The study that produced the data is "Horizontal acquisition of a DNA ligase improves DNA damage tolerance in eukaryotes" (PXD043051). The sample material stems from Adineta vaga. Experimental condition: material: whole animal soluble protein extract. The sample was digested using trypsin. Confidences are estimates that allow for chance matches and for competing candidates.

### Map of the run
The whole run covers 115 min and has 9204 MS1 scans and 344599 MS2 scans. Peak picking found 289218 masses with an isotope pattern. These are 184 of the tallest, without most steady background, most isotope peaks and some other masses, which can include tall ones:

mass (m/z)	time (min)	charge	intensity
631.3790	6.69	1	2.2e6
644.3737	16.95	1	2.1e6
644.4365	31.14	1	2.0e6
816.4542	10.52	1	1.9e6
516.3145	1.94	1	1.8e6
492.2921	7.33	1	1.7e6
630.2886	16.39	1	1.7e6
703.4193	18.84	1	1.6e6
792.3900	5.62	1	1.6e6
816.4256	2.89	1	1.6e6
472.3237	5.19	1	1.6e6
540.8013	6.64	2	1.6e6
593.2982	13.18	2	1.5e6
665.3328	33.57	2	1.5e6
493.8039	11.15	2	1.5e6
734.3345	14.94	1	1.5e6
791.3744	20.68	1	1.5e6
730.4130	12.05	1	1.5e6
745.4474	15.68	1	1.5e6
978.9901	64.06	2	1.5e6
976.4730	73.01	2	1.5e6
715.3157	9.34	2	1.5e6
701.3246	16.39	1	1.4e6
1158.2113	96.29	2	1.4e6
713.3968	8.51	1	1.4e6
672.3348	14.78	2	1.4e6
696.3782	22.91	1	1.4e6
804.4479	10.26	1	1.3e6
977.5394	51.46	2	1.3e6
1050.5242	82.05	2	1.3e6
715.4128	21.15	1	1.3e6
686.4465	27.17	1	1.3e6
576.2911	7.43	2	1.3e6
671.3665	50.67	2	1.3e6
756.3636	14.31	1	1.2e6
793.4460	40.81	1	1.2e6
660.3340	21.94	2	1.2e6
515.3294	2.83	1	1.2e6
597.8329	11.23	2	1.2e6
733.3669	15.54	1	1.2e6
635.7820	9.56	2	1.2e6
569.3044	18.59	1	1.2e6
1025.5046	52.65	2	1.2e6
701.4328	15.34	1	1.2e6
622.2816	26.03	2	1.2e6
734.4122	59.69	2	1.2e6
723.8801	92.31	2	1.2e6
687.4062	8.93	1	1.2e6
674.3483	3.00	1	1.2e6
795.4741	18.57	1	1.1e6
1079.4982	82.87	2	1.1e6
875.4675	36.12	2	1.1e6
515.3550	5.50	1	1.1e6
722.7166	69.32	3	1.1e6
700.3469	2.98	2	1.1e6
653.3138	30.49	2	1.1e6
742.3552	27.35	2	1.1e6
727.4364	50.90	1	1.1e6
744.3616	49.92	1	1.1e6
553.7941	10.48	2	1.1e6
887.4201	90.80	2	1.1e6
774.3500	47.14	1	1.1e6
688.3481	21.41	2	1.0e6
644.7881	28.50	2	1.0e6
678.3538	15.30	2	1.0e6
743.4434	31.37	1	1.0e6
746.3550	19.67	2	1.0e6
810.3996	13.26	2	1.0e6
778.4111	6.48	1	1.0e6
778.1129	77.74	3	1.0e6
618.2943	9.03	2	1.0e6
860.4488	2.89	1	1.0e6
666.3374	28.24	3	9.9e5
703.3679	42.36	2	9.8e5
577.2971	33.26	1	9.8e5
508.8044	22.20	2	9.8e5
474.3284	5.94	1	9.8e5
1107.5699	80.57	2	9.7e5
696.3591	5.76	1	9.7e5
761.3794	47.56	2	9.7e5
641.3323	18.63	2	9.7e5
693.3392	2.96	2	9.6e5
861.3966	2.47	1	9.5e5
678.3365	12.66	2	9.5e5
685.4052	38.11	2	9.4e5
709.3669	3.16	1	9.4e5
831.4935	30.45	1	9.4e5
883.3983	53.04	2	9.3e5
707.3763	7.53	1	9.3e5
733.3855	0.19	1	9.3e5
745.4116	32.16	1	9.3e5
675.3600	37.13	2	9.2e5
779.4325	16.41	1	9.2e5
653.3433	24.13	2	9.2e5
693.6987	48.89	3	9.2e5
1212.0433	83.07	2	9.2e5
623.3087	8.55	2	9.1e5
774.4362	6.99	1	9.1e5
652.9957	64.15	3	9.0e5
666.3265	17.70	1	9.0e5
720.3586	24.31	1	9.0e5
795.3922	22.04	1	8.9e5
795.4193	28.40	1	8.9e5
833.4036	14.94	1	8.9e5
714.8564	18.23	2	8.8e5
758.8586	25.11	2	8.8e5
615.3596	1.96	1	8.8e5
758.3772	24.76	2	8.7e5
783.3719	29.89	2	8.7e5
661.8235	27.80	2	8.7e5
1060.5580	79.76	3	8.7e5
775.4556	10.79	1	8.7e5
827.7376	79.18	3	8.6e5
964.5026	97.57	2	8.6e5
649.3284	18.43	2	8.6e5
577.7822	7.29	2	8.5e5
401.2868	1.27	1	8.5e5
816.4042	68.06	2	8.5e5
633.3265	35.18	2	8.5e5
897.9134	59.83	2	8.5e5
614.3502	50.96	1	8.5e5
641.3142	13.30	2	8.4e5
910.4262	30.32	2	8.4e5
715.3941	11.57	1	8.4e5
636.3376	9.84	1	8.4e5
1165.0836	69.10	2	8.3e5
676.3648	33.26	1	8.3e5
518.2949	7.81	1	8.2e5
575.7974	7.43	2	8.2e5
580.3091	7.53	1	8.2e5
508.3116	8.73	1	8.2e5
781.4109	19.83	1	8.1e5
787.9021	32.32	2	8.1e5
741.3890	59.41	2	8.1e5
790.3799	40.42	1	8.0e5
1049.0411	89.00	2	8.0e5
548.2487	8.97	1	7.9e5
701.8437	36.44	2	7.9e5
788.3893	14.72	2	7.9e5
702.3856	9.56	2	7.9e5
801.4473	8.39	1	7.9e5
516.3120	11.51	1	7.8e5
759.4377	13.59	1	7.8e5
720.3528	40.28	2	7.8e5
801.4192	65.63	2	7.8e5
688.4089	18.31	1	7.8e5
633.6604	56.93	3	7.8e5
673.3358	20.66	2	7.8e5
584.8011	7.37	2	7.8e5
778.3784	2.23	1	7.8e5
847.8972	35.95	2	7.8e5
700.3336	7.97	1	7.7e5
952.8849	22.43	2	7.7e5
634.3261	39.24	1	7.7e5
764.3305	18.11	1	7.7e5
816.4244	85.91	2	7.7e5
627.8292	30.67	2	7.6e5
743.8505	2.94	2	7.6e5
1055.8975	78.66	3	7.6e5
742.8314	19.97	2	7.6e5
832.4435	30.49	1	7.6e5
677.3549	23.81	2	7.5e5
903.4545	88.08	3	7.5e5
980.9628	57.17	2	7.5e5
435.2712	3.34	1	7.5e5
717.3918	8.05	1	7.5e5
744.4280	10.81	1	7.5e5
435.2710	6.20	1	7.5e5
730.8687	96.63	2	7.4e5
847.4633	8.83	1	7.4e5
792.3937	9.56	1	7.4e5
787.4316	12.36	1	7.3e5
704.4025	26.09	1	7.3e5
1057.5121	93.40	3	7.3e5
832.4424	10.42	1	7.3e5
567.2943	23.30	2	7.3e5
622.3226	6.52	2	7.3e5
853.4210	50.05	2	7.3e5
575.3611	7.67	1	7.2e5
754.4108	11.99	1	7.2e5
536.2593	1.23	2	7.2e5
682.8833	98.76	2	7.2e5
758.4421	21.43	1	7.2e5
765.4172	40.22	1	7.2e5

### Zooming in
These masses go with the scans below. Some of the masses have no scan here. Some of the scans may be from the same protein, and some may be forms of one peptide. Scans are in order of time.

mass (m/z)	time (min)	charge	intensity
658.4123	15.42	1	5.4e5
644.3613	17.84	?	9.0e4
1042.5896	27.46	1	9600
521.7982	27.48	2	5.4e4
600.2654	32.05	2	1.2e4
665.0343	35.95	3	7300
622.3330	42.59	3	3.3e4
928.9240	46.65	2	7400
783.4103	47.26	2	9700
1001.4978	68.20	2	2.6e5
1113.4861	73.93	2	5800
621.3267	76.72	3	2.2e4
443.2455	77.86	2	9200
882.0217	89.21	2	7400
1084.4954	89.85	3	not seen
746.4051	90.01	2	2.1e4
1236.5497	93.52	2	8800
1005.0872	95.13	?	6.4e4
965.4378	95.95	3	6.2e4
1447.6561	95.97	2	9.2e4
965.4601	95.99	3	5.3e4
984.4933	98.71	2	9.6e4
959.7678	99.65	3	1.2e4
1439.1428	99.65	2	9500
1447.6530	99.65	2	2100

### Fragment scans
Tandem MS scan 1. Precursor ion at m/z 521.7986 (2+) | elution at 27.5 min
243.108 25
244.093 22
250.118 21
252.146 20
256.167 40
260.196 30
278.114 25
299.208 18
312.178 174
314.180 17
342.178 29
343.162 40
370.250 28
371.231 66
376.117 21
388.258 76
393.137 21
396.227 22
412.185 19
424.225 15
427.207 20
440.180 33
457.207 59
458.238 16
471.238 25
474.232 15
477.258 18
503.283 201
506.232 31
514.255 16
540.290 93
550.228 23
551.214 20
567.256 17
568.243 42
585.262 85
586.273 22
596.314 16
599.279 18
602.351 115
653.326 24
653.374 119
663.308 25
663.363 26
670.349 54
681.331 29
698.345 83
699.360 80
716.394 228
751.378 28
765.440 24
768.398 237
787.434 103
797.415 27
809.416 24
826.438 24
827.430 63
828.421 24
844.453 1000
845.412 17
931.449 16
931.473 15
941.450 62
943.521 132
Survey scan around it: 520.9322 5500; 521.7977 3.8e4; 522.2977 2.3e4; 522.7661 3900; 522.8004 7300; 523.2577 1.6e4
First choice: VVGANVDQLK (prob. 99%)
Source protein: Thioredoxin (BJG266_LOCUS42777, A0A813ZV56, Adineta steineri)
Labelled peaks:
mz,ion
260.196,y2
388.258,y3
503.283,y4
602.351,y5
716.394,y6
787.434,y7
844.453,y8
943.521,y9
256.167,b3
371.231,y3-NH3
826.438,y8-H2O
827.430,y8-NH3
243.108,int GAN
244.093,int DQ
342.178,int VGAN
343.162,int VDQ
457.207,int NVDQ

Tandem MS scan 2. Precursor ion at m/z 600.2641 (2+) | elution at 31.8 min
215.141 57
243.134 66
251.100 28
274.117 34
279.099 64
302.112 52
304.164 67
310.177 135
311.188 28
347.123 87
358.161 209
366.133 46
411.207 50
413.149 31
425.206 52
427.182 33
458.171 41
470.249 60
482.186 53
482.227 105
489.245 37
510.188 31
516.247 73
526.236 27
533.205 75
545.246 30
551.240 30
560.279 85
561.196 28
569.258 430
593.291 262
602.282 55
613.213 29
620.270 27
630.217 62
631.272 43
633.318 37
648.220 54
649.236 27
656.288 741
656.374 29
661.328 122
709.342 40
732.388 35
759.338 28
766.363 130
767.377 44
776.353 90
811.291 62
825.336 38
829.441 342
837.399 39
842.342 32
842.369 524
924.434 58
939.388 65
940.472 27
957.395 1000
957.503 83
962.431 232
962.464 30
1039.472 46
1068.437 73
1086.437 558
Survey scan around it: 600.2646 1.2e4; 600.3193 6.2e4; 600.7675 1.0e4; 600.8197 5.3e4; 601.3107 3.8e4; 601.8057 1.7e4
First choice: IEDWSSGDYK (prob. 99%)
Source protein: a variant or close relative of Thioredoxin (BJG266_LOCUS42777, A0A813ZV56, Adineta steineri)
Labelled peaks:
mz,ion
310.177,y2
425.206,y3
482.227,y4
569.258,y5
656.288,y6
842.369,y7
957.395,y8
1086.437,y9
243.134,b2
358.161,b3
631.272,b5
551.240,y5-H2O
825.336,y7-NH3
939.388,y8-H2O
215.141,a2
274.117,int WS
279.099,int DY
302.112,int DW
347.123,int SSGD

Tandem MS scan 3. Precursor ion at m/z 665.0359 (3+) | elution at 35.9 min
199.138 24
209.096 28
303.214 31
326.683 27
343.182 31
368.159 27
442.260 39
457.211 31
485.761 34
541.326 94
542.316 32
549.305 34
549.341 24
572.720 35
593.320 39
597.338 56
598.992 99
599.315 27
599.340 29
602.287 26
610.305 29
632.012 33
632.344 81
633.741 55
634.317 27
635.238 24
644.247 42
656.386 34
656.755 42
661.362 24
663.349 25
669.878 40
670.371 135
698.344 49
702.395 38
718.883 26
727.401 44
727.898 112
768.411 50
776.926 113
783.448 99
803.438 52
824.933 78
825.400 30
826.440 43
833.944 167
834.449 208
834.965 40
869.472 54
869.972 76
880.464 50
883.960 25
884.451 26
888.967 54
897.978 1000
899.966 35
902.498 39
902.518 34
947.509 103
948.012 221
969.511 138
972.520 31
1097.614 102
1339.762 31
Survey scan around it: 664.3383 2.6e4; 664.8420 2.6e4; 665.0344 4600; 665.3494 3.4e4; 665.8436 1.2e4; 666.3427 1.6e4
First choice: VVGANVDQLKADIESHR[Methyl]K (prob. 35%) or VVGANVDQLKADIE[Methyl]SHRK (prob. 35%)
Too few site-determining ions to place the modification firmly.
Source protein: Thioredoxin (BJG266_LOCUS42777, A0A813ZV56, Adineta steineri), if the peptide is right
Labelled peaks under the best match:
mz,ion
541.326,y4
670.371,y5
783.448,y6
969.511,y8
1097.614,y9
549.305,y9 2+
669.878,y11 2+
727.401,y12 2+
776.926,y13 2+
833.944,y14 2+
869.472,y15 2+
897.978,y16 2+
947.509,y17 2+
632.012,y17 3+
326.683,y5-H2O 2+
880.464,y7-H2O
597.338,y10-NH3 2+
661.362,y11-NH3 2+
718.883,y12-NH3 2+
768.411,y13-NH3 2+
824.933,y14-H2O 2+
888.967,y16-H2O 2+
834.449,y14 2+ M+1
869.972,y15 2+ M+1
948.012,y17 2+ M+1

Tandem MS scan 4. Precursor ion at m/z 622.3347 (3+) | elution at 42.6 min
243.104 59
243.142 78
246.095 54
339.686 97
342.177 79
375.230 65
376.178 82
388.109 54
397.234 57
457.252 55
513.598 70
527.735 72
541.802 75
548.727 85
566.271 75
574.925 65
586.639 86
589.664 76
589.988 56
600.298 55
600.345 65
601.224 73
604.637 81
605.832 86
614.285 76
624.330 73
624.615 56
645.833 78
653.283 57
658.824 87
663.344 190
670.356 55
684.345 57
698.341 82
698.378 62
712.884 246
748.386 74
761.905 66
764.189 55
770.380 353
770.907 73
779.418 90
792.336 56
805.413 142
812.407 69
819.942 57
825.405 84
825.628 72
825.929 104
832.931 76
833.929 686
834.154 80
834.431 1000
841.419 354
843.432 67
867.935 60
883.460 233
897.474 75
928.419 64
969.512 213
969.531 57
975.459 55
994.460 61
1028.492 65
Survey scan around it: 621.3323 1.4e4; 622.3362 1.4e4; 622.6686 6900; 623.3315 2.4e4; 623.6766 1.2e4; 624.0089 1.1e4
First choice: VVGANVDQLKAD[Methyl]IESHR (prob. 50%) or VVGANVDQLKADIE[Methyl]SHR (prob. 35%)
Too few site-determining ions to place the modification firmly.
Source protein: Thioredoxin (BJG266_LOCUS42777, A0A813ZV56, Adineta steineri)
Labelled peaks under the best match:
mz,ion
770.380,y6
841.419,y7
969.512,y8
541.802,y9 2+
605.832,y10 2+
663.344,y11 2+
712.884,y12 2+
805.413,y14 2+
833.929,y15 2+
883.460,y16 2+
342.177,int VGAN
834.431,y15 2+ M+1

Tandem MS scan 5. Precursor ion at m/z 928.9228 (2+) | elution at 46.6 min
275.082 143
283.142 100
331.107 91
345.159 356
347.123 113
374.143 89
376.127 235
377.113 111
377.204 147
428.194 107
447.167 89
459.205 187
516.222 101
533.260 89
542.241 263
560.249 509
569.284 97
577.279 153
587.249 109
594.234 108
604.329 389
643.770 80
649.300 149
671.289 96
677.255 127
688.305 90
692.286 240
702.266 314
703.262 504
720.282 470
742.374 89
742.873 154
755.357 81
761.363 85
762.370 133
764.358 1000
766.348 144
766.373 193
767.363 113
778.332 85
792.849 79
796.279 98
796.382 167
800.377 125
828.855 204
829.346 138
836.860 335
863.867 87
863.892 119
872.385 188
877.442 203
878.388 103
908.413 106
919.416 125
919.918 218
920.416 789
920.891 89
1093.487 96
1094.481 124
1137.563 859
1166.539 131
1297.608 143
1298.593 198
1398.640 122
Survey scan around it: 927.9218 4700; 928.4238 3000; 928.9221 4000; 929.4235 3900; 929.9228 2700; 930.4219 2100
First choice: LAC[Carbamidomethyl]NTC[Carbamidomethyl]PYIC[Carbamidomethyl]NIETK (prob. 99%)
Source protein: DNA-directed RNA polymerase III subunit RPC10 (EDS130_LOCUS26433, A0A814XWQ5, Adineta ricciae)
Labelled peaks:
mz,ion
377.204,y3
604.329,y5
764.358,y6
877.442,y7
1137.563,y9
569.284,y9 2+
1297.608,y10
649.300,y10 2+
1398.640,y11
836.860,y13 2+
872.385,y14 2+
345.159,b3
459.205,b4
560.249,b5
720.282,b6
1093.487,b9
863.867,y14-NH3 2+
542.241,b5-H2O
702.266,b6-H2O
703.262,b6-NH3
692.286,a6
919.918,p-H2O 2+
920.416,p-NH3 2+
275.082,int C[Carbamidomethyl]N
376.127,int C[Carbamidomethyl]NT
447.167,int AC[Carbamidomethyl]NT
761.363,int PYIC[Carbamidomethyl]NI
1094.481,b9 M+1

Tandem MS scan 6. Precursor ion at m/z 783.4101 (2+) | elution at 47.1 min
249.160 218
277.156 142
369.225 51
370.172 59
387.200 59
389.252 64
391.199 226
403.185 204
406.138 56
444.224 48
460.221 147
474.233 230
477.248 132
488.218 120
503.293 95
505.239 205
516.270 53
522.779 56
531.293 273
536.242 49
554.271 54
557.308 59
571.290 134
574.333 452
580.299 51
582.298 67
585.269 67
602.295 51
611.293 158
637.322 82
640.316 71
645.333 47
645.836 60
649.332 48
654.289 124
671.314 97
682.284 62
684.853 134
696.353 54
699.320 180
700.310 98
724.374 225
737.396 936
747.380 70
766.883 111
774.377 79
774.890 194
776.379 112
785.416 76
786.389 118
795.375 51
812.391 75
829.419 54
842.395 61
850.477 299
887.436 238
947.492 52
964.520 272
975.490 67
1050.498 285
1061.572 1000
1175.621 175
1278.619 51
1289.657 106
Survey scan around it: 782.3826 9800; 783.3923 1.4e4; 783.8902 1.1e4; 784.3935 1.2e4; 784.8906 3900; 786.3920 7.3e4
First choice: YLNNPNIYANTLR (prob. 99%)
Source protein: DNA-directed RNA polymerase III subunit RPC10 (EDS130_LOCUS26433, A0A814XWQ5, Adineta ricciae)
Labelled peaks:
mz,ion
389.252,y3
503.293,y4
574.333,y5
737.396,y6
850.477,y7
964.520,y8
1061.572,y9
531.293,y9 2+
1175.621,y10
1289.657,y11
645.333,y11 2+
277.156,b2
391.199,b3
505.239,b4
602.295,b5
829.419,b7
1278.619,b11
557.308,y5-NH3
947.492,y8-NH3
522.779,y9-NH3 2+
488.218,b4-NH3
585.269,b5-NH3
699.320,b6-NH3
812.391,b7-NH3
249.160,a2
477.248,a4
774.890,p-NH3 2+
645.836,y11 2+ M+1

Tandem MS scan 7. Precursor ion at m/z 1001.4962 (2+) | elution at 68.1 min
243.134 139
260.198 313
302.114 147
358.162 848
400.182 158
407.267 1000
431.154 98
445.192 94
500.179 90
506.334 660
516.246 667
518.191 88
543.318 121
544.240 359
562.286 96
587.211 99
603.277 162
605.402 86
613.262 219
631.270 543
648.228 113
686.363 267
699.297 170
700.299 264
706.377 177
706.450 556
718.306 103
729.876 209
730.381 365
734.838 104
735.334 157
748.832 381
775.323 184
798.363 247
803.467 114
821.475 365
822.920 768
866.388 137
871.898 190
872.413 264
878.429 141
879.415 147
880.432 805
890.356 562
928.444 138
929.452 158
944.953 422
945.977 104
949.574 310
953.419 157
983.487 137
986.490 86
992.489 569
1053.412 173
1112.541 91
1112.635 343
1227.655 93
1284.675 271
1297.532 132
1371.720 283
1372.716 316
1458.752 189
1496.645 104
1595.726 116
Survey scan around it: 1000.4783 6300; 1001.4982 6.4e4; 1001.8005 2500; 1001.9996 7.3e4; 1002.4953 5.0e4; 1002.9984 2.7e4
First choice: none found

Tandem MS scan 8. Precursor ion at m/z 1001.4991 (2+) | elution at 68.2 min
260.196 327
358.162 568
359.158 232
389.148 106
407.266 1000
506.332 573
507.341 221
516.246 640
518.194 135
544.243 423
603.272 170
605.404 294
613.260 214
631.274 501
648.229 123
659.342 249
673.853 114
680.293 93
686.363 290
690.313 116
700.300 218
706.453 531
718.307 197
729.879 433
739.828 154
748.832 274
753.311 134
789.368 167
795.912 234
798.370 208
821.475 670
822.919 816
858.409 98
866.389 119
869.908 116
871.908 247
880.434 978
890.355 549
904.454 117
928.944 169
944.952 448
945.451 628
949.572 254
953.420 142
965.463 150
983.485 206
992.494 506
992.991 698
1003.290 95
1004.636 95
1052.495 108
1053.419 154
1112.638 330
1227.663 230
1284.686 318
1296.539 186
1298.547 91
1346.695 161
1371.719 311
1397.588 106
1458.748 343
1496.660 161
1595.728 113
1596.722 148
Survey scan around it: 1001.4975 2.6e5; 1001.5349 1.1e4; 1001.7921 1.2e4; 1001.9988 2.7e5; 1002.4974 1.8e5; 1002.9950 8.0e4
First choice: none found

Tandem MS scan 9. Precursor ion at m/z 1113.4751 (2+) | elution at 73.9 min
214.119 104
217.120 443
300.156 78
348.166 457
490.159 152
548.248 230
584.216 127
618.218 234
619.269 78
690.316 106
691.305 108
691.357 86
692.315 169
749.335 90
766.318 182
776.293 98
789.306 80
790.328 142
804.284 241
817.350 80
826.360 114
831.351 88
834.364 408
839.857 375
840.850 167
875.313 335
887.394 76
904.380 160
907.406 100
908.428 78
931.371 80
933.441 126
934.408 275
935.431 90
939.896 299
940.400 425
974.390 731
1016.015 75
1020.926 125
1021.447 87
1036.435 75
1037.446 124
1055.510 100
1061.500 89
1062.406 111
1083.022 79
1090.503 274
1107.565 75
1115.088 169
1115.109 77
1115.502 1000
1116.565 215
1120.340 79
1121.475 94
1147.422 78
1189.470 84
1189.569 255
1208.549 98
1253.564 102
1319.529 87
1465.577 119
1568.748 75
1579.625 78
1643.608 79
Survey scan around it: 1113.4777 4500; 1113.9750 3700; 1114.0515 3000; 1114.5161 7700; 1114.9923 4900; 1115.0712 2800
First choice: C[Carbamidomethyl]DVDQGEAVSQEFNVEAMPT (prob. 99%)
Source protein: Thioredoxin (BJG266_LOCUS42777, A0A813ZV56, Adineta steineri)
Labelled peaks:
mz,ion
217.120,y2
348.166,y3
548.248,y5
908.428,y8
1037.446,y9
490.159,b4
618.218,b5
804.284,b7
875.313,b8
974.390,b9
1189.470,b11
1465.577,b13
1579.625,b14
300.156,int EAV

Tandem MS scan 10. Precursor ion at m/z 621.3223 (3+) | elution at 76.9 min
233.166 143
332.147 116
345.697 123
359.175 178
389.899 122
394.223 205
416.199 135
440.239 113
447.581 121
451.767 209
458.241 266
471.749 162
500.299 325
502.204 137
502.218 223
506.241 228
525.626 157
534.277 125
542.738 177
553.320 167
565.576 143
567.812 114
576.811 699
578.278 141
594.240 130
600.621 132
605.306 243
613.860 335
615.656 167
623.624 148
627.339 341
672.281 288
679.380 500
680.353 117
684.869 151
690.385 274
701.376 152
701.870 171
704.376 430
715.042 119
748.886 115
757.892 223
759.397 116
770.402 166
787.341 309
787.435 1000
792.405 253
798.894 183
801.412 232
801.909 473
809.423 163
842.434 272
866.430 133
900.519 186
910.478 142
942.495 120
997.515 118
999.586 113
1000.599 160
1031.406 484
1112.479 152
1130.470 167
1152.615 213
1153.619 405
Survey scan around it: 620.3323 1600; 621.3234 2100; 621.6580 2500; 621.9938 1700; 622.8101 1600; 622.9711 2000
First choice: FLSNFTPLTHVVEAMR (prob. 99%)
Source protein: ABC transporter domain-containing protein (XAT740_LOCUS5770, A0A813WPQ8, Adineta ricciae)
Labelled peaks:
mz,ion
506.241,y4
605.306,y5
704.376,y6
942.495,y8
471.749,y8 2+
1152.615,y10
576.811,y10 2+
627.339,y11 2+
757.892,y13 2+
801.412,y14 2+
567.812,y10-H2O 2+
748.886,y13-H2O 2+
792.405,y14-H2O 2+
770.402,b14-NH3 2+
233.166,a2
615.656,p-NH3 3+

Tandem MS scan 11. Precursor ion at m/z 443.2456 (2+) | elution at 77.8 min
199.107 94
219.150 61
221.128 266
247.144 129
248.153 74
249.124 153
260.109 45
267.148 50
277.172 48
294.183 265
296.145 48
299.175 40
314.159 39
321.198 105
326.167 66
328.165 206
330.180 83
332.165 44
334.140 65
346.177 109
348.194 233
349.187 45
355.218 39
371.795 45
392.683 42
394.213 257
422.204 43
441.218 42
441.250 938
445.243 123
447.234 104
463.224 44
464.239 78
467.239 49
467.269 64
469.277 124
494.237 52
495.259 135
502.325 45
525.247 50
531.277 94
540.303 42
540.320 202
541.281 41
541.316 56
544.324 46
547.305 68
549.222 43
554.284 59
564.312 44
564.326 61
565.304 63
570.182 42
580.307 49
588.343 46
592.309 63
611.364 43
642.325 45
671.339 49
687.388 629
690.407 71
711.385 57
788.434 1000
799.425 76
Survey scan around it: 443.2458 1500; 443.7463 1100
First choice: PTFVFFK (prob. 98%)
Source protein: Thioredoxin (BJG266_LOCUS42777, A0A813ZV56, Adineta steineri)
Labelled peaks:
mz,ion
294.183,y2
441.250,y3
540.320,y4
687.388,y5
788.434,y6
199.107,b2
346.177,b3
445.243,b4
592.309,b5
328.165,b3-H2O
219.150,int FV-CO
221.128,int TF-CO
247.144,int FV
249.124,int TF
330.180,int TFV-H2O
348.194,int TFV
394.213,int FVF
495.259,int TFVF
541.281,int FVFF

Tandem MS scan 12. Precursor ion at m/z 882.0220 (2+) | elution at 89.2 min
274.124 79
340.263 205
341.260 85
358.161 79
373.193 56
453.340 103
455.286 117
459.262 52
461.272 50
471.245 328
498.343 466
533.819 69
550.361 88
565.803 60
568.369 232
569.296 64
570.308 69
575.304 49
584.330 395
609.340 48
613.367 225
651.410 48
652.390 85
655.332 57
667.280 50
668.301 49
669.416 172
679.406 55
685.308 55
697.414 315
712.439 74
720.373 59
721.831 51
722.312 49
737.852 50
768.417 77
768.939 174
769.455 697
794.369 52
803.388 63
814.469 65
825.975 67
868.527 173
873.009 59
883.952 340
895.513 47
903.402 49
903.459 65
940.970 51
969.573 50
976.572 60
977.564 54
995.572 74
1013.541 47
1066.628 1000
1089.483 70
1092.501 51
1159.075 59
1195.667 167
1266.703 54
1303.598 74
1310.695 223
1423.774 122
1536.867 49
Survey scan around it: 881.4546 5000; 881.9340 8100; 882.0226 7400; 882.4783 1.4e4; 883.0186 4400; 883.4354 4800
First choice: LLLLDEPTVGVDPLLR (prob. 90%) or LLILDEPTVGVDPLLR (prob. 10%)
The I/L forms fit the peaks equally well.
Source protein: ABC transporter domain-containing protein (XAT740_LOCUS5770, A0A813WPQ8, Adineta ricciae)
Labelled peaks under the best match:
mz,ion
498.343,y4
613.367,y5
712.439,y6
769.455,y7
868.527,y8
969.573,y9
1066.628,y10
533.819,y10 2+
1195.667,y11
1310.695,y12
1423.774,y13
1536.867,y14
768.939,y14 2+
340.263,b3
453.340,b4
568.369,b5
697.414,b6
895.513,b8
550.361,b5-H2O
679.406,b6-H2O
976.572,b9-H2O
669.416,a6
873.009,p-H2O 2+
358.161,int LDE
455.286,int LLLD
471.245,int LLDE
569.296,int PTVGVD

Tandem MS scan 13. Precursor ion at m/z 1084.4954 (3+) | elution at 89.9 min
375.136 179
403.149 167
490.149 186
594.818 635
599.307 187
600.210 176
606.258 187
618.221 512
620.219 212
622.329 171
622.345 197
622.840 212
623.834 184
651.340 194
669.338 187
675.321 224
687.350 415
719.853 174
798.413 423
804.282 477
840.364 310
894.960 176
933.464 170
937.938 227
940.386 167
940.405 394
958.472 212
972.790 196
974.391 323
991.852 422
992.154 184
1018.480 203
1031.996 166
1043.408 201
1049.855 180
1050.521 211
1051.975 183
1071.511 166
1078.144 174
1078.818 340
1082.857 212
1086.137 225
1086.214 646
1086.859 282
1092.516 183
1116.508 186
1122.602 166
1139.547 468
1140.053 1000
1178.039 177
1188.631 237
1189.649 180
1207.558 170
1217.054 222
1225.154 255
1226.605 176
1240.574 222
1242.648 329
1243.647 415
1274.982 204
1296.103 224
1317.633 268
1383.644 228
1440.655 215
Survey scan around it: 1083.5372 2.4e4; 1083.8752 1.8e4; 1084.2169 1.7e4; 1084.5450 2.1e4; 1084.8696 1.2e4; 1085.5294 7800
First choice: C[Carbamidomethyl]DVDQGEAVSQEFNVEAMPTFVFFK[Carbamidomethyl]DGK (prob. 30%)
Source protein: Thioredoxin (BJG266_LOCUS42777, A0A813ZV56, Adineta steineri), if the peptide is right
Labelled peaks:
mz,ion
651.340,y5
798.413,y6
1242.648,y10
687.350,y11 2+
1031.996,y17 2+
1139.547,y19 2+
1317.633,y23 2+
375.136,b3
618.221,b5
804.282,b7
974.391,b9
958.472,y16-H2O 2+
600.210,b5-H2O
1043.408,b10-H2O
1078.818,p-NH3 3+
1140.053,y19 2+ M+1
1243.647,y10 M+1

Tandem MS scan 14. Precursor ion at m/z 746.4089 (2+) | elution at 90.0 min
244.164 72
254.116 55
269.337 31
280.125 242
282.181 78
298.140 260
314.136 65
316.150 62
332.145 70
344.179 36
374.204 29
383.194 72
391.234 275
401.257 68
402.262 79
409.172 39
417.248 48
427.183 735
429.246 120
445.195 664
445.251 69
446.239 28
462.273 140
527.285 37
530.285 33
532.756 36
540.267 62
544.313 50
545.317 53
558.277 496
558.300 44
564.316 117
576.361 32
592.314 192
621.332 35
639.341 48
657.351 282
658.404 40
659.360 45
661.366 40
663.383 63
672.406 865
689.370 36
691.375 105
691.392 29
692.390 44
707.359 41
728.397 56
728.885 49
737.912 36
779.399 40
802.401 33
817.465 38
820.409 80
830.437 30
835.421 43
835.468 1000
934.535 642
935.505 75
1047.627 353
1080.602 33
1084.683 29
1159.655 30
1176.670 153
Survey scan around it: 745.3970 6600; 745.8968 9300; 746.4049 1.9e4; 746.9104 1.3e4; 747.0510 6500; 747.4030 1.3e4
First choice: [Acetyl]-ATTEIVYPLAFPK (prob. 99%)
Source protein: MYND-type domain-containing protein (EDS130_LOCUS12727, A0A814JDS2, Adineta ricciae)
Labelled peaks:
mz,ion
244.164,y2
391.234,y3
462.273,y4
672.406,y6
835.468,y7
934.535,y8
1047.627,y9
1176.670,y10
316.150,b3
445.195,b4
558.277,b5
657.351,b6
820.409,b7
374.204,y3-NH3
445.251,y4-NH3
1159.655,y10-NH3
298.140,b3-H2O
427.183,b4-H2O
540.267,b5-H2O
639.341,b6-H2O
802.401,b7-H2O
530.285,a5
282.181,int PLA
314.136,int TTE-H2O
332.145,int TTE
344.179,int TEI
429.246,int PLAF

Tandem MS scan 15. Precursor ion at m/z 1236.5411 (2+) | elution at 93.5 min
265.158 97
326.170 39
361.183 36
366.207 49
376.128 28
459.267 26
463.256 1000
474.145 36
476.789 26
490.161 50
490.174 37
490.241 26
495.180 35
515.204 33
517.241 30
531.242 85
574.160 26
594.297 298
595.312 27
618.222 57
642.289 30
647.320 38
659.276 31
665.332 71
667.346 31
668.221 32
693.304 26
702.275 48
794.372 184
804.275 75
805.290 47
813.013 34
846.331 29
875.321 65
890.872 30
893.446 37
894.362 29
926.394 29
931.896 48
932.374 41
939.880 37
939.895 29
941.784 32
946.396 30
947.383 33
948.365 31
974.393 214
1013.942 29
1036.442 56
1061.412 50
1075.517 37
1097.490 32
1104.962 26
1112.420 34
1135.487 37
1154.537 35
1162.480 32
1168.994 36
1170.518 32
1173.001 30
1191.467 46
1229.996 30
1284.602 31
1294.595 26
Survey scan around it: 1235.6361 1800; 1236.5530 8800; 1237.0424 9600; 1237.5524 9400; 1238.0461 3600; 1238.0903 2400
Relative to scan 9, the neutral mass is about 246.13 Da heavier. The peaks in common include scan 9's b4, b5, b7, b8 and b9. Moved by the same mass: that scan's y2 to 463.256 (y4 here), y3 to 594.297 (y5 here), y5 to 794.372 (y7 here), y8 to 1154.537 (y10 here).
First choice: C[Carbamidomethyl]DVDQGEAVSQEFNVEAMPTFV (prob. 99%)
Source protein: Thioredoxin (BJG266_LOCUS42777, A0A813ZV56, Adineta steineri)
Labelled peaks:
mz,ion
265.158,y2
366.207,y3
463.256,y4
594.297,y5
665.332,y6
794.372,y7
893.446,y8
1154.537,y10
490.161,b4
618.222,b5
804.275,b7
875.321,b8
974.393,b9
1061.412,b10
647.320,y6-H2O
946.396,a9

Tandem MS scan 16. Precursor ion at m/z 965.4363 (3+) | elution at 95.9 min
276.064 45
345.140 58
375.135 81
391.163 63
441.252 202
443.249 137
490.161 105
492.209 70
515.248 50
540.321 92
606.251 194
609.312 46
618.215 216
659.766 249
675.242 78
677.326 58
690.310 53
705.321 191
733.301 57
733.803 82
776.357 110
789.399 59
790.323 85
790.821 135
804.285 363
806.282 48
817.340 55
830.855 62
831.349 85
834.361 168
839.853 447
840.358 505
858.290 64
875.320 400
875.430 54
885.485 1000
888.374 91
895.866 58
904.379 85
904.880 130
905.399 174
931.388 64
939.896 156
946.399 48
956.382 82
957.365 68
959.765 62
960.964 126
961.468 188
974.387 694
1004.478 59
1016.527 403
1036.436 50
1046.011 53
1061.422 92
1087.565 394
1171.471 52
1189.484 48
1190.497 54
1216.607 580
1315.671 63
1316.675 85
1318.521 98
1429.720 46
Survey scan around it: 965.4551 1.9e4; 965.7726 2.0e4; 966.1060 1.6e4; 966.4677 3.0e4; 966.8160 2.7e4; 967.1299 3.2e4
Against scan 15, this peptide measures about 422.22 Da heavier. Shared peaks include that scan's b4, b5, b7, b8, b9 and b10. Moved by the same mass: scan 15's y4 to 885.485 (y7 here), y5 to 1016.527 (y8 here), y6 to 1087.565 (y9 here), y7 to 1216.607 (y10 here), y8 to 1315.671 (y11 here).
First choice: C[Carbamidomethyl]DVDQGEAVSQEFNVEAMPTFVFFK (prob. 99%)
Source protein: Thioredoxin (BJG266_LOCUS42777, A0A813ZV56, Adineta steineri)
Labelled peaks:
mz,ion
441.252,y3
540.321,y4
885.485,y7
443.249,y7 2+
1016.527,y8
1087.565,y9
1216.607,y10
1315.671,y11
1429.720,y12
960.964,y16 2+
1046.011,y18 2+
276.064,b2
375.135,b3
490.161,b4
618.215,b5
675.242,b6
804.285,b7
875.320,b8
974.387,b9
1061.422,b10
1189.484,b11
1318.521,b12
858.290,b8-NH3
956.382,b9-H2O
957.365,b9-NH3
1171.471,b11-H2O
946.399,a9
959.765,p-NH3 3+
345.140,int SQE
391.163,int EFN
492.209,int SQEF
961.468,y16 2+ M+1
1190.497,b11 M+1
1316.675,y11 M+1

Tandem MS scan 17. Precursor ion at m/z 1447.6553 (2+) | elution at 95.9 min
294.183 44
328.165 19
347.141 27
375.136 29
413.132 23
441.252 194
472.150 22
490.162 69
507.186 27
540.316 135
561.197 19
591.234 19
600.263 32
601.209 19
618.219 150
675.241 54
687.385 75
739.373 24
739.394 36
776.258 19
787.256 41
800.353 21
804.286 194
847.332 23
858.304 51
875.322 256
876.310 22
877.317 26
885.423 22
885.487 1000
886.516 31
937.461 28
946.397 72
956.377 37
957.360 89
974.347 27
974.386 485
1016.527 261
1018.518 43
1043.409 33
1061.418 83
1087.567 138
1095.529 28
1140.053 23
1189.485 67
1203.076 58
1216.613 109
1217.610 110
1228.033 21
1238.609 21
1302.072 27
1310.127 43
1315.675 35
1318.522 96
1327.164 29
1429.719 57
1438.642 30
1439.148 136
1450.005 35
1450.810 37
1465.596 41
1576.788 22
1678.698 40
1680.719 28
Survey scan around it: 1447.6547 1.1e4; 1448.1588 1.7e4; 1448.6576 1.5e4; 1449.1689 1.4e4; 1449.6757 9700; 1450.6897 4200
The same neutral mass as scan 16, at another charge and at about the same time. Recurring here: scan 16's y3, y4, y7, y8, y9, y10, y11 and y12.
First choice: C[Carbamidomethyl]DVDQGEAVSQEFNVEAMPTFVFFK (prob. 99%)
Source protein: Thioredoxin (BJG266_LOCUS42777, A0A813ZV56, Adineta steineri)
Labelled peaks:
mz,ion
294.183,y2
441.252,y3
540.316,y4
687.385,y5
885.487,y7
1016.527,y8
1087.567,y9
1216.613,y10
1315.675,y11
1429.719,y12
1576.788,y13
1203.076,y21 2+
1310.127,y23 2+
375.136,b3
490.162,b4
618.219,b5
675.241,b6
804.286,b7
875.322,b8
974.386,b9
1061.418,b10
1189.485,b11
1318.522,b12
1465.596,b13
1678.698,b15
472.150,b4-H2O
787.256,b7-NH3
858.304,b8-NH3
956.377,b9-H2O
957.360,b9-NH3
1043.409,b10-H2O
347.141,a3
847.332,a8
946.397,a9
1438.642,p-H2O 2+
1439.148,p-NH3 2+
1217.610,y10 M+1

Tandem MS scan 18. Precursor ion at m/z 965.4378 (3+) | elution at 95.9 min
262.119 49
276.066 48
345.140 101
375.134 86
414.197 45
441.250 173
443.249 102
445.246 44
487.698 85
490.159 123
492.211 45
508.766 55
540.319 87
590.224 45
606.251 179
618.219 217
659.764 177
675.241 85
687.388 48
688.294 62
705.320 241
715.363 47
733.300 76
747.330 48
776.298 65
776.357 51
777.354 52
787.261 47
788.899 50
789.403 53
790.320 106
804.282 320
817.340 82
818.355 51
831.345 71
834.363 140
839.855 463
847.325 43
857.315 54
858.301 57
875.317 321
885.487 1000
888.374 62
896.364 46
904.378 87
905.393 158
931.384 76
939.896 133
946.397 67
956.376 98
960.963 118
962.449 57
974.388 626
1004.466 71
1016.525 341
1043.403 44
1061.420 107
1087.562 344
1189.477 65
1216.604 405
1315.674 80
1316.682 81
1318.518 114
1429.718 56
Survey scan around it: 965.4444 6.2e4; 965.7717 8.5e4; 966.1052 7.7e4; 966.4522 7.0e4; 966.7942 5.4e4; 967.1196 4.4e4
Same neutral mass as scan 17, in a different charge state and at about the same time. Recurring here: that scan's y4, y5, y7, y8, y9, y10, y11 and y12.
First choice: C[Carbamidomethyl]DVDQGEAVSQEFNVEAMPTFVFFK (prob. 99%)
Source protein: Thioredoxin (BJG266_LOCUS42777, A0A813ZV56, Adineta steineri)
Labelled peaks:
mz,ion
441.250,y3
540.319,y4
687.388,y5
885.487,y7
443.249,y7 2+
1016.525,y8
508.766,y8 2+
1087.562,y9
1216.604,y10
1315.674,y11
1429.718,y12
715.363,y12 2+
788.899,y13 2+
960.963,y16 2+
276.066,b2
375.134,b3
490.159,b4
618.219,b5
675.241,b6
804.282,b7
875.317,b8
974.388,b9
1061.420,b10
1189.477,b11
1318.518,b12
787.261,b7-NH3
857.315,b8-H2O
858.301,b8-NH3
956.376,b9-H2O
1043.403,b10-H2O
590.224,a5
847.325,a8
946.397,a9
262.119,int FN
345.140,int SQE
414.197,int NVEA
445.246,int PTFV
492.211,int SQEF
789.403,y13 2+ M+1
1316.682,y11 M+1

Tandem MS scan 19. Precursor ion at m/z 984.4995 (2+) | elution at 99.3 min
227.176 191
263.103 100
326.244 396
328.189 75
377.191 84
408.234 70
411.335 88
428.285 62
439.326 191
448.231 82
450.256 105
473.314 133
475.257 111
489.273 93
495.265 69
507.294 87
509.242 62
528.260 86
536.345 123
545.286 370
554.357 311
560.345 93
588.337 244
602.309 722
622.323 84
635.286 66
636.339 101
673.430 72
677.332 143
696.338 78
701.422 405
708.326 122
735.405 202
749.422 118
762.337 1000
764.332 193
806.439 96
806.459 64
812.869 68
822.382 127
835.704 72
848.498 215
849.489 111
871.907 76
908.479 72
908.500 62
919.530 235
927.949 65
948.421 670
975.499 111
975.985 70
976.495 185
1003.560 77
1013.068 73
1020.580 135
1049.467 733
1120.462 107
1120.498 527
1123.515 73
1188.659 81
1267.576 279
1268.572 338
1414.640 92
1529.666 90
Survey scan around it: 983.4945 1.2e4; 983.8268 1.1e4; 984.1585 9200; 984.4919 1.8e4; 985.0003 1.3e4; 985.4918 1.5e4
First choice: LIVLDFFATWC[Carbamidomethyl]GPC[Carbamidomethyl]LR (prob. 99%)
Source protein: Thioredoxin (BJG266_LOCUS42777, A0A813ZV56, Adineta steineri)
Labelled peaks:
mz,ion
448.231,y3
545.286,y4
602.309,y5
762.337,y6
948.421,y7
1049.467,y8
1120.498,y9
1267.576,y10
1414.640,y11
1529.666,y12
927.949,y15 2+
227.176,b2
326.244,b3
439.326,b4
554.357,b5
701.422,b6
848.498,b7
919.530,b8
1020.580,b9
528.260,y4-NH3
812.869,y13-H2O 2+
536.345,b5-H2O
1188.659,b10-H2O
411.335,a4
673.430,a6
975.499,p-H2O 2+
975.985,p-NH3 2+
263.103,int DF
328.189,int VLD
475.257,int VLDF
1268.572,y10 M+1

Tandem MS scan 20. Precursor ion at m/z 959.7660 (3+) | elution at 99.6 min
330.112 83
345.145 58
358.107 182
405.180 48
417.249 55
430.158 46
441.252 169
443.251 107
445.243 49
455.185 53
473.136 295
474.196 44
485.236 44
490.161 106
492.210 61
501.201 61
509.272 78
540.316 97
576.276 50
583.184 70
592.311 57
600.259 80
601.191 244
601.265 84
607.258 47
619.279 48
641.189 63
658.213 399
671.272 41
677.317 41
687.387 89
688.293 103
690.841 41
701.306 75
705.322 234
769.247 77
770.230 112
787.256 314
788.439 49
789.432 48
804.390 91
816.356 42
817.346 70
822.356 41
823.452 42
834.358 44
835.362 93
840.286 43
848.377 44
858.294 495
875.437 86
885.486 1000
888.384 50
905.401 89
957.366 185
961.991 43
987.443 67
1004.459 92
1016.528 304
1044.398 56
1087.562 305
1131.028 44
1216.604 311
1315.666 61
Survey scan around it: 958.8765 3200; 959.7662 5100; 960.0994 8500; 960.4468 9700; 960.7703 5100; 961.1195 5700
Compared with scan 16, this peptide measures about 17.01 Da lighter. Recurring here: that scan's y3, y4, y7, y7 2+, y8, y9, y10 and y11. Shifted by that mass: that scan's b5 to 601.191, b7 to 787.256, b8 to 858.294, b9 to 957.366, b10 to 1044.398.
First choice: C[Pyro-carbamidomethyl]DVDQGEAVSQEFNVEAMPTFVFFK (prob. 70%)
Source protein: Thioredoxin (BJG266_LOCUS42777, A0A813ZV56, Adineta steineri), if the peptide is right
Labelled peaks:
mz,ion
441.252,y3
540.316,y4
687.387,y5
788.439,y6
885.486,y7
443.251,y7 2+
1016.528,y8
1087.562,y9
1216.604,y10
1315.666,y11
358.107,b3
473.136,b4
601.191,b5
658.213,b6
787.256,b7
858.294,b8
957.366,b9
1044.398,b10
583.184,b5-H2O
641.189,b6-NH3
769.247,b7-H2O
770.230,b7-NH3
840.286,b8-H2O
330.112,a3
405.180,int QEF
430.158,int DQGE
445.243,int PTFV
492.210,int SQEF
592.311,int PTFVF

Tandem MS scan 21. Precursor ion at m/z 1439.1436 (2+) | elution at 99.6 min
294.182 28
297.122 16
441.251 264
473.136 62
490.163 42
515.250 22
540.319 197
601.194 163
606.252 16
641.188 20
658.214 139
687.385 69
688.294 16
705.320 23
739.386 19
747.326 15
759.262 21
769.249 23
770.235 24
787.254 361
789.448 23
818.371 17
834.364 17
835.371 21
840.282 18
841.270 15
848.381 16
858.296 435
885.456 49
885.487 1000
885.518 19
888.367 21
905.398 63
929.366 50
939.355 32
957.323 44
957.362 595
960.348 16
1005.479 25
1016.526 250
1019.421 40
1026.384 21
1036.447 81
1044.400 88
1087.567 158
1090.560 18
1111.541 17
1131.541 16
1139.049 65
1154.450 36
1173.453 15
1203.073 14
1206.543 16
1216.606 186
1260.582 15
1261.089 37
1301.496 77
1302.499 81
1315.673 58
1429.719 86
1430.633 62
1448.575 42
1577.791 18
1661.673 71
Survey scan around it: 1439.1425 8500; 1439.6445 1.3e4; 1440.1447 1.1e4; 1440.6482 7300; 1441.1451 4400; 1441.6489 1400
Compared with scan 16, this peptide measures about 17.01 Da lighter. Shared peaks include scan 16's y3, y4, y7, y8, y9, y10, y11 and y12. Shifted by that mass: that scan's b4 to 473.136, b5 to 601.194, b6 to 658.214, b7 to 787.254, b8 to 858.296.
First choice: C[Pyro-carbamidomethyl]DVDQGEAVSQEFNVEAMPTFVFFK (prob. 70%)
Source protein: Thioredoxin (BJG266_LOCUS42777, A0A813ZV56, Adineta steineri), if the peptide is right
Labelled peaks:
mz,ion
294.182,y2
441.251,y3
540.319,y4
687.385,y5
885.487,y7
1016.526,y8
1087.567,y9
1216.606,y10
1315.673,y11
1429.719,y12
1139.049,y20 2+
1203.073,y21 2+
1260.582,y22 2+
473.136,b4
601.194,b5
658.214,b6
787.254,b7
858.296,b8
957.362,b9
1044.400,b10
1301.496,b12
1448.575,b13
1661.673,b15
641.188,b6-NH3
769.249,b7-H2O
770.235,b7-NH3
840.282,b8-H2O
841.270,b8-NH3
939.355,b9-H2O
1026.384,b10-H2O
1154.450,b11-H2O
759.262,a7
929.366,a9
1430.633,p-NH3 2+
739.386,int PTFVFF
1261.089,y22 2+ M+1
1302.499,b12 M+1

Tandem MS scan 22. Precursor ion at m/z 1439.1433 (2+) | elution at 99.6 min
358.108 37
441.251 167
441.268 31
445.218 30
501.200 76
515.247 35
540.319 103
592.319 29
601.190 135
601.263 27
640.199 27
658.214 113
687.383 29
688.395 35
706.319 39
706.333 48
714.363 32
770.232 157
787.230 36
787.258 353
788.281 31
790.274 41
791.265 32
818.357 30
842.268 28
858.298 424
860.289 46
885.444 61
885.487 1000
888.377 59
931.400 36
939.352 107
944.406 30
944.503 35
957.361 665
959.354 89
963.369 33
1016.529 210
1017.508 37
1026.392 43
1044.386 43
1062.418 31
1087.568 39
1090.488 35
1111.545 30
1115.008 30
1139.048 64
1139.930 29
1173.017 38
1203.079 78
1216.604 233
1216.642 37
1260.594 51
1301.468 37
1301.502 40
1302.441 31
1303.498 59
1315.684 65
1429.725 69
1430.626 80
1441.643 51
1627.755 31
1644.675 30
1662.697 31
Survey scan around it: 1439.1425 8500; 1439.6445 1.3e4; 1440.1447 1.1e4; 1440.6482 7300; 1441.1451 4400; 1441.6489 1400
Relative to scan 16, this peptide measures about 17.02 Da lighter. Shared peaks include that scan's y3, y4, y7, y8, y9, y10, y11 and y12. Moved by the same mass: that scan's b5 to 601.190, b6 to 658.214, b7 to 787.258, b8 to 858.298, b9 to 957.361.
First choice: C[Pyro-carbamidomethyl]DVDQGEAVSQEFNVEAMPTFVFFK (prob. 70%)
Source protein: Thioredoxin (BJG266_LOCUS42777, A0A813ZV56, Adineta steineri), if the peptide is right
Labelled peaks:
mz,ion
441.251,y3
540.319,y4
687.383,y5
885.487,y7
1016.529,y8
1087.568,y9
1216.604,y10
1315.684,y11
1429.725,y12
1139.048,y20 2+
1203.079,y21 2+
1260.594,y22 2+
358.108,b3
601.190,b5
658.214,b6
787.258,b7
858.298,b8
957.361,b9
1044.386,b10
1301.502,b12
640.199,b6-H2O
770.232,b7-NH3
939.352,b9-H2O
1026.392,b10-H2O
1430.626,p-NH3 2+

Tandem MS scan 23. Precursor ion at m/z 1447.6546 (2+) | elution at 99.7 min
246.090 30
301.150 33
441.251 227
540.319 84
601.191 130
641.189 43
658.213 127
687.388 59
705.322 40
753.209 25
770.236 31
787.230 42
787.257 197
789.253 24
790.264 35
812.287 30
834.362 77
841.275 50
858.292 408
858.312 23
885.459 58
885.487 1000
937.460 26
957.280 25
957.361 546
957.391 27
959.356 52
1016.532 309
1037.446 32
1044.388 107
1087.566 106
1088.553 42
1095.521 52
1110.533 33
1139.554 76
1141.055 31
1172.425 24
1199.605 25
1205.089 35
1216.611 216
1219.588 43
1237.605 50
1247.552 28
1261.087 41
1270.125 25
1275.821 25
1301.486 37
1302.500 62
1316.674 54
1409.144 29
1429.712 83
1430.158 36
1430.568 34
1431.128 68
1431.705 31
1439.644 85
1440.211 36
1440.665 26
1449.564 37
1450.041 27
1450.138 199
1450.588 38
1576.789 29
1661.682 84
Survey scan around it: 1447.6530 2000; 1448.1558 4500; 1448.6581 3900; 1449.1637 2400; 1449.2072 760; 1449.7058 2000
The same precursor as scan 17, but 4 min later. Shared peaks include that scan's y4, y5, y7, y8, y9, y10, y12 and y13.
First choice: C[Carbamidomethyl]DVDQGEAVSQEFNVEAMPTFVFFK (prob. 90%)
Source protein: Thioredoxin (BJG266_LOCUS42777, A0A813ZV56, Adineta steineri)
Labelled peaks:
mz,ion
441.251,y3
540.319,y4
687.388,y5
885.487,y7
1016.532,y8
1087.566,y9
1216.611,y10
1429.712,y12
1576.789,y13
1110.533,y19 2+
601.191,b5-NH3
658.213,b6-NH3
787.257,b7-NH3
858.292,b8-NH3
957.361,b9-NH3
1044.388,b10-NH3
1301.486,b12-NH3
1661.682,b15-NH3

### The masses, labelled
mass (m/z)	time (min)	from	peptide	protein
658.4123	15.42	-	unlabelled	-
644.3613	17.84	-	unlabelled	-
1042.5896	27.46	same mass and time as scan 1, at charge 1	VVGANVDQLK	Thioredoxin (A0A813ZV56)
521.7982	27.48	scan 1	VVGANVDQLK	Thioredoxin (A0A813ZV56)
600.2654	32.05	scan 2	IEDWSSGDYK	a variant or close relative of Thioredoxin (A0A813ZV56)
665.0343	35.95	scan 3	VVGANVDQLKADIESHR[Methyl]K (only a guess)	Thioredoxin (A0A813ZV56), if the peptide is right
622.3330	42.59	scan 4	VVGANVDQLKAD[Methyl]IESHR (site uncertain)	Thioredoxin (A0A813ZV56)
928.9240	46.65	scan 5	LAC[Carbamidomethyl]NTC[Carbamidomethyl]PYIC[Carbamidomethyl]NIETK	DNA-directed RNA polymerase III subunit RPC10 (A0A814XWQ5)
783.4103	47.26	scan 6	YLNNPNIYANTLR	DNA-directed RNA polymerase III subunit RPC10 (A0A814XWQ5)
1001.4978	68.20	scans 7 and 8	unlabelled	-
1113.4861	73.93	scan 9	C[Carbamidomethyl]DVDQGEAVSQEFNVEAMPT	Thioredoxin (A0A813ZV56)
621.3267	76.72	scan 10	FLSNFTPLTHVVEAMR	ABC transporter domain-containing protein (A0A813WPQ8)
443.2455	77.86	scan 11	PTFVFFK	Thioredoxin (A0A813ZV56)
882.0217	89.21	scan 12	LLLLDEPTVGVDPLLR	ABC transporter domain-containing protein (A0A813WPQ8)
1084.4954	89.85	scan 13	C[Carbamidomethyl]DVDQGEAVSQEFNVEAMPTFVFFK[Carbamidomethyl]DGK (only a guess)	Thioredoxin (A0A813ZV56), if the peptide is right
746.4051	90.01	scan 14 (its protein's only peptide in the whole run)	[Acetyl]-ATTEIVYPLAFPK	MYND-type domain-containing protein (A0A814JDS2) (rests on one peptide)
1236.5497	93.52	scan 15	C[Carbamidomethyl]DVDQGEAVSQEFNVEAMPTFV	Thioredoxin (A0A813ZV56)
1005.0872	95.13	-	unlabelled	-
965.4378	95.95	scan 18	C[Carbamidomethyl]DVDQGEAVSQEFNVEAMPTFVFFK	Thioredoxin (A0A813ZV56)
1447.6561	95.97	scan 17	C[Carbamidomethyl]DVDQGEAVSQEFNVEAMPTFVFFK	Thioredoxin (A0A813ZV56)
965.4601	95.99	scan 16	C[Carbamidomethyl]DVDQGEAVSQEFNVEAMPTFVFFK	Thioredoxin (A0A813ZV56)
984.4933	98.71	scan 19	LIVLDFFATWC[Carbamidomethyl]GPC[Carbamidomethyl]LR	Thioredoxin (A0A813ZV56)
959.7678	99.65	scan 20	C[Pyro-carbamidomethyl]DVDQGEAVSQEFNVEAMPTFVFFK (uncertain)	Thioredoxin (A0A813ZV56), if the peptide is right
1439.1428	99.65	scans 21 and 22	C[Pyro-carbamidomethyl]DVDQGEAVSQEFNVEAMPTFVFFK (uncertain)	Thioredoxin (A0A813ZV56), if the peptide is right
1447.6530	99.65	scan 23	C[Carbamidomethyl]DVDQGEAVSQEFNVEAMPTFVFFK	Thioredoxin (A0A813ZV56)

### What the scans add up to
- Scans 1, 2, 4, 9, 11, 15, 16, 17, 18, 19 and 23: 8 peptides of Thioredoxin (BJG266_LOCUS42777, A0A813ZV56, Adineta steineri) or of its close relatives. Scans 3, 13, 20, 21 and 22 may belong here too.
- Scans 5 and 6: 2 peptides of DNA-directed RNA polymerase III subunit RPC10 (EDS130_LOCUS26433, A0A814XWQ5, Adineta ricciae). These scans cover residues 233-245 and 360-374 of its 443 residues.
- Scans 10 and 12: 2 peptides of ABC transporter domain-containing protein (XAT740_LOCUS5770, A0A813WPQ8, Adineta ricciae). These scans cover residues 187-202 and 675-690 of its 730 residues.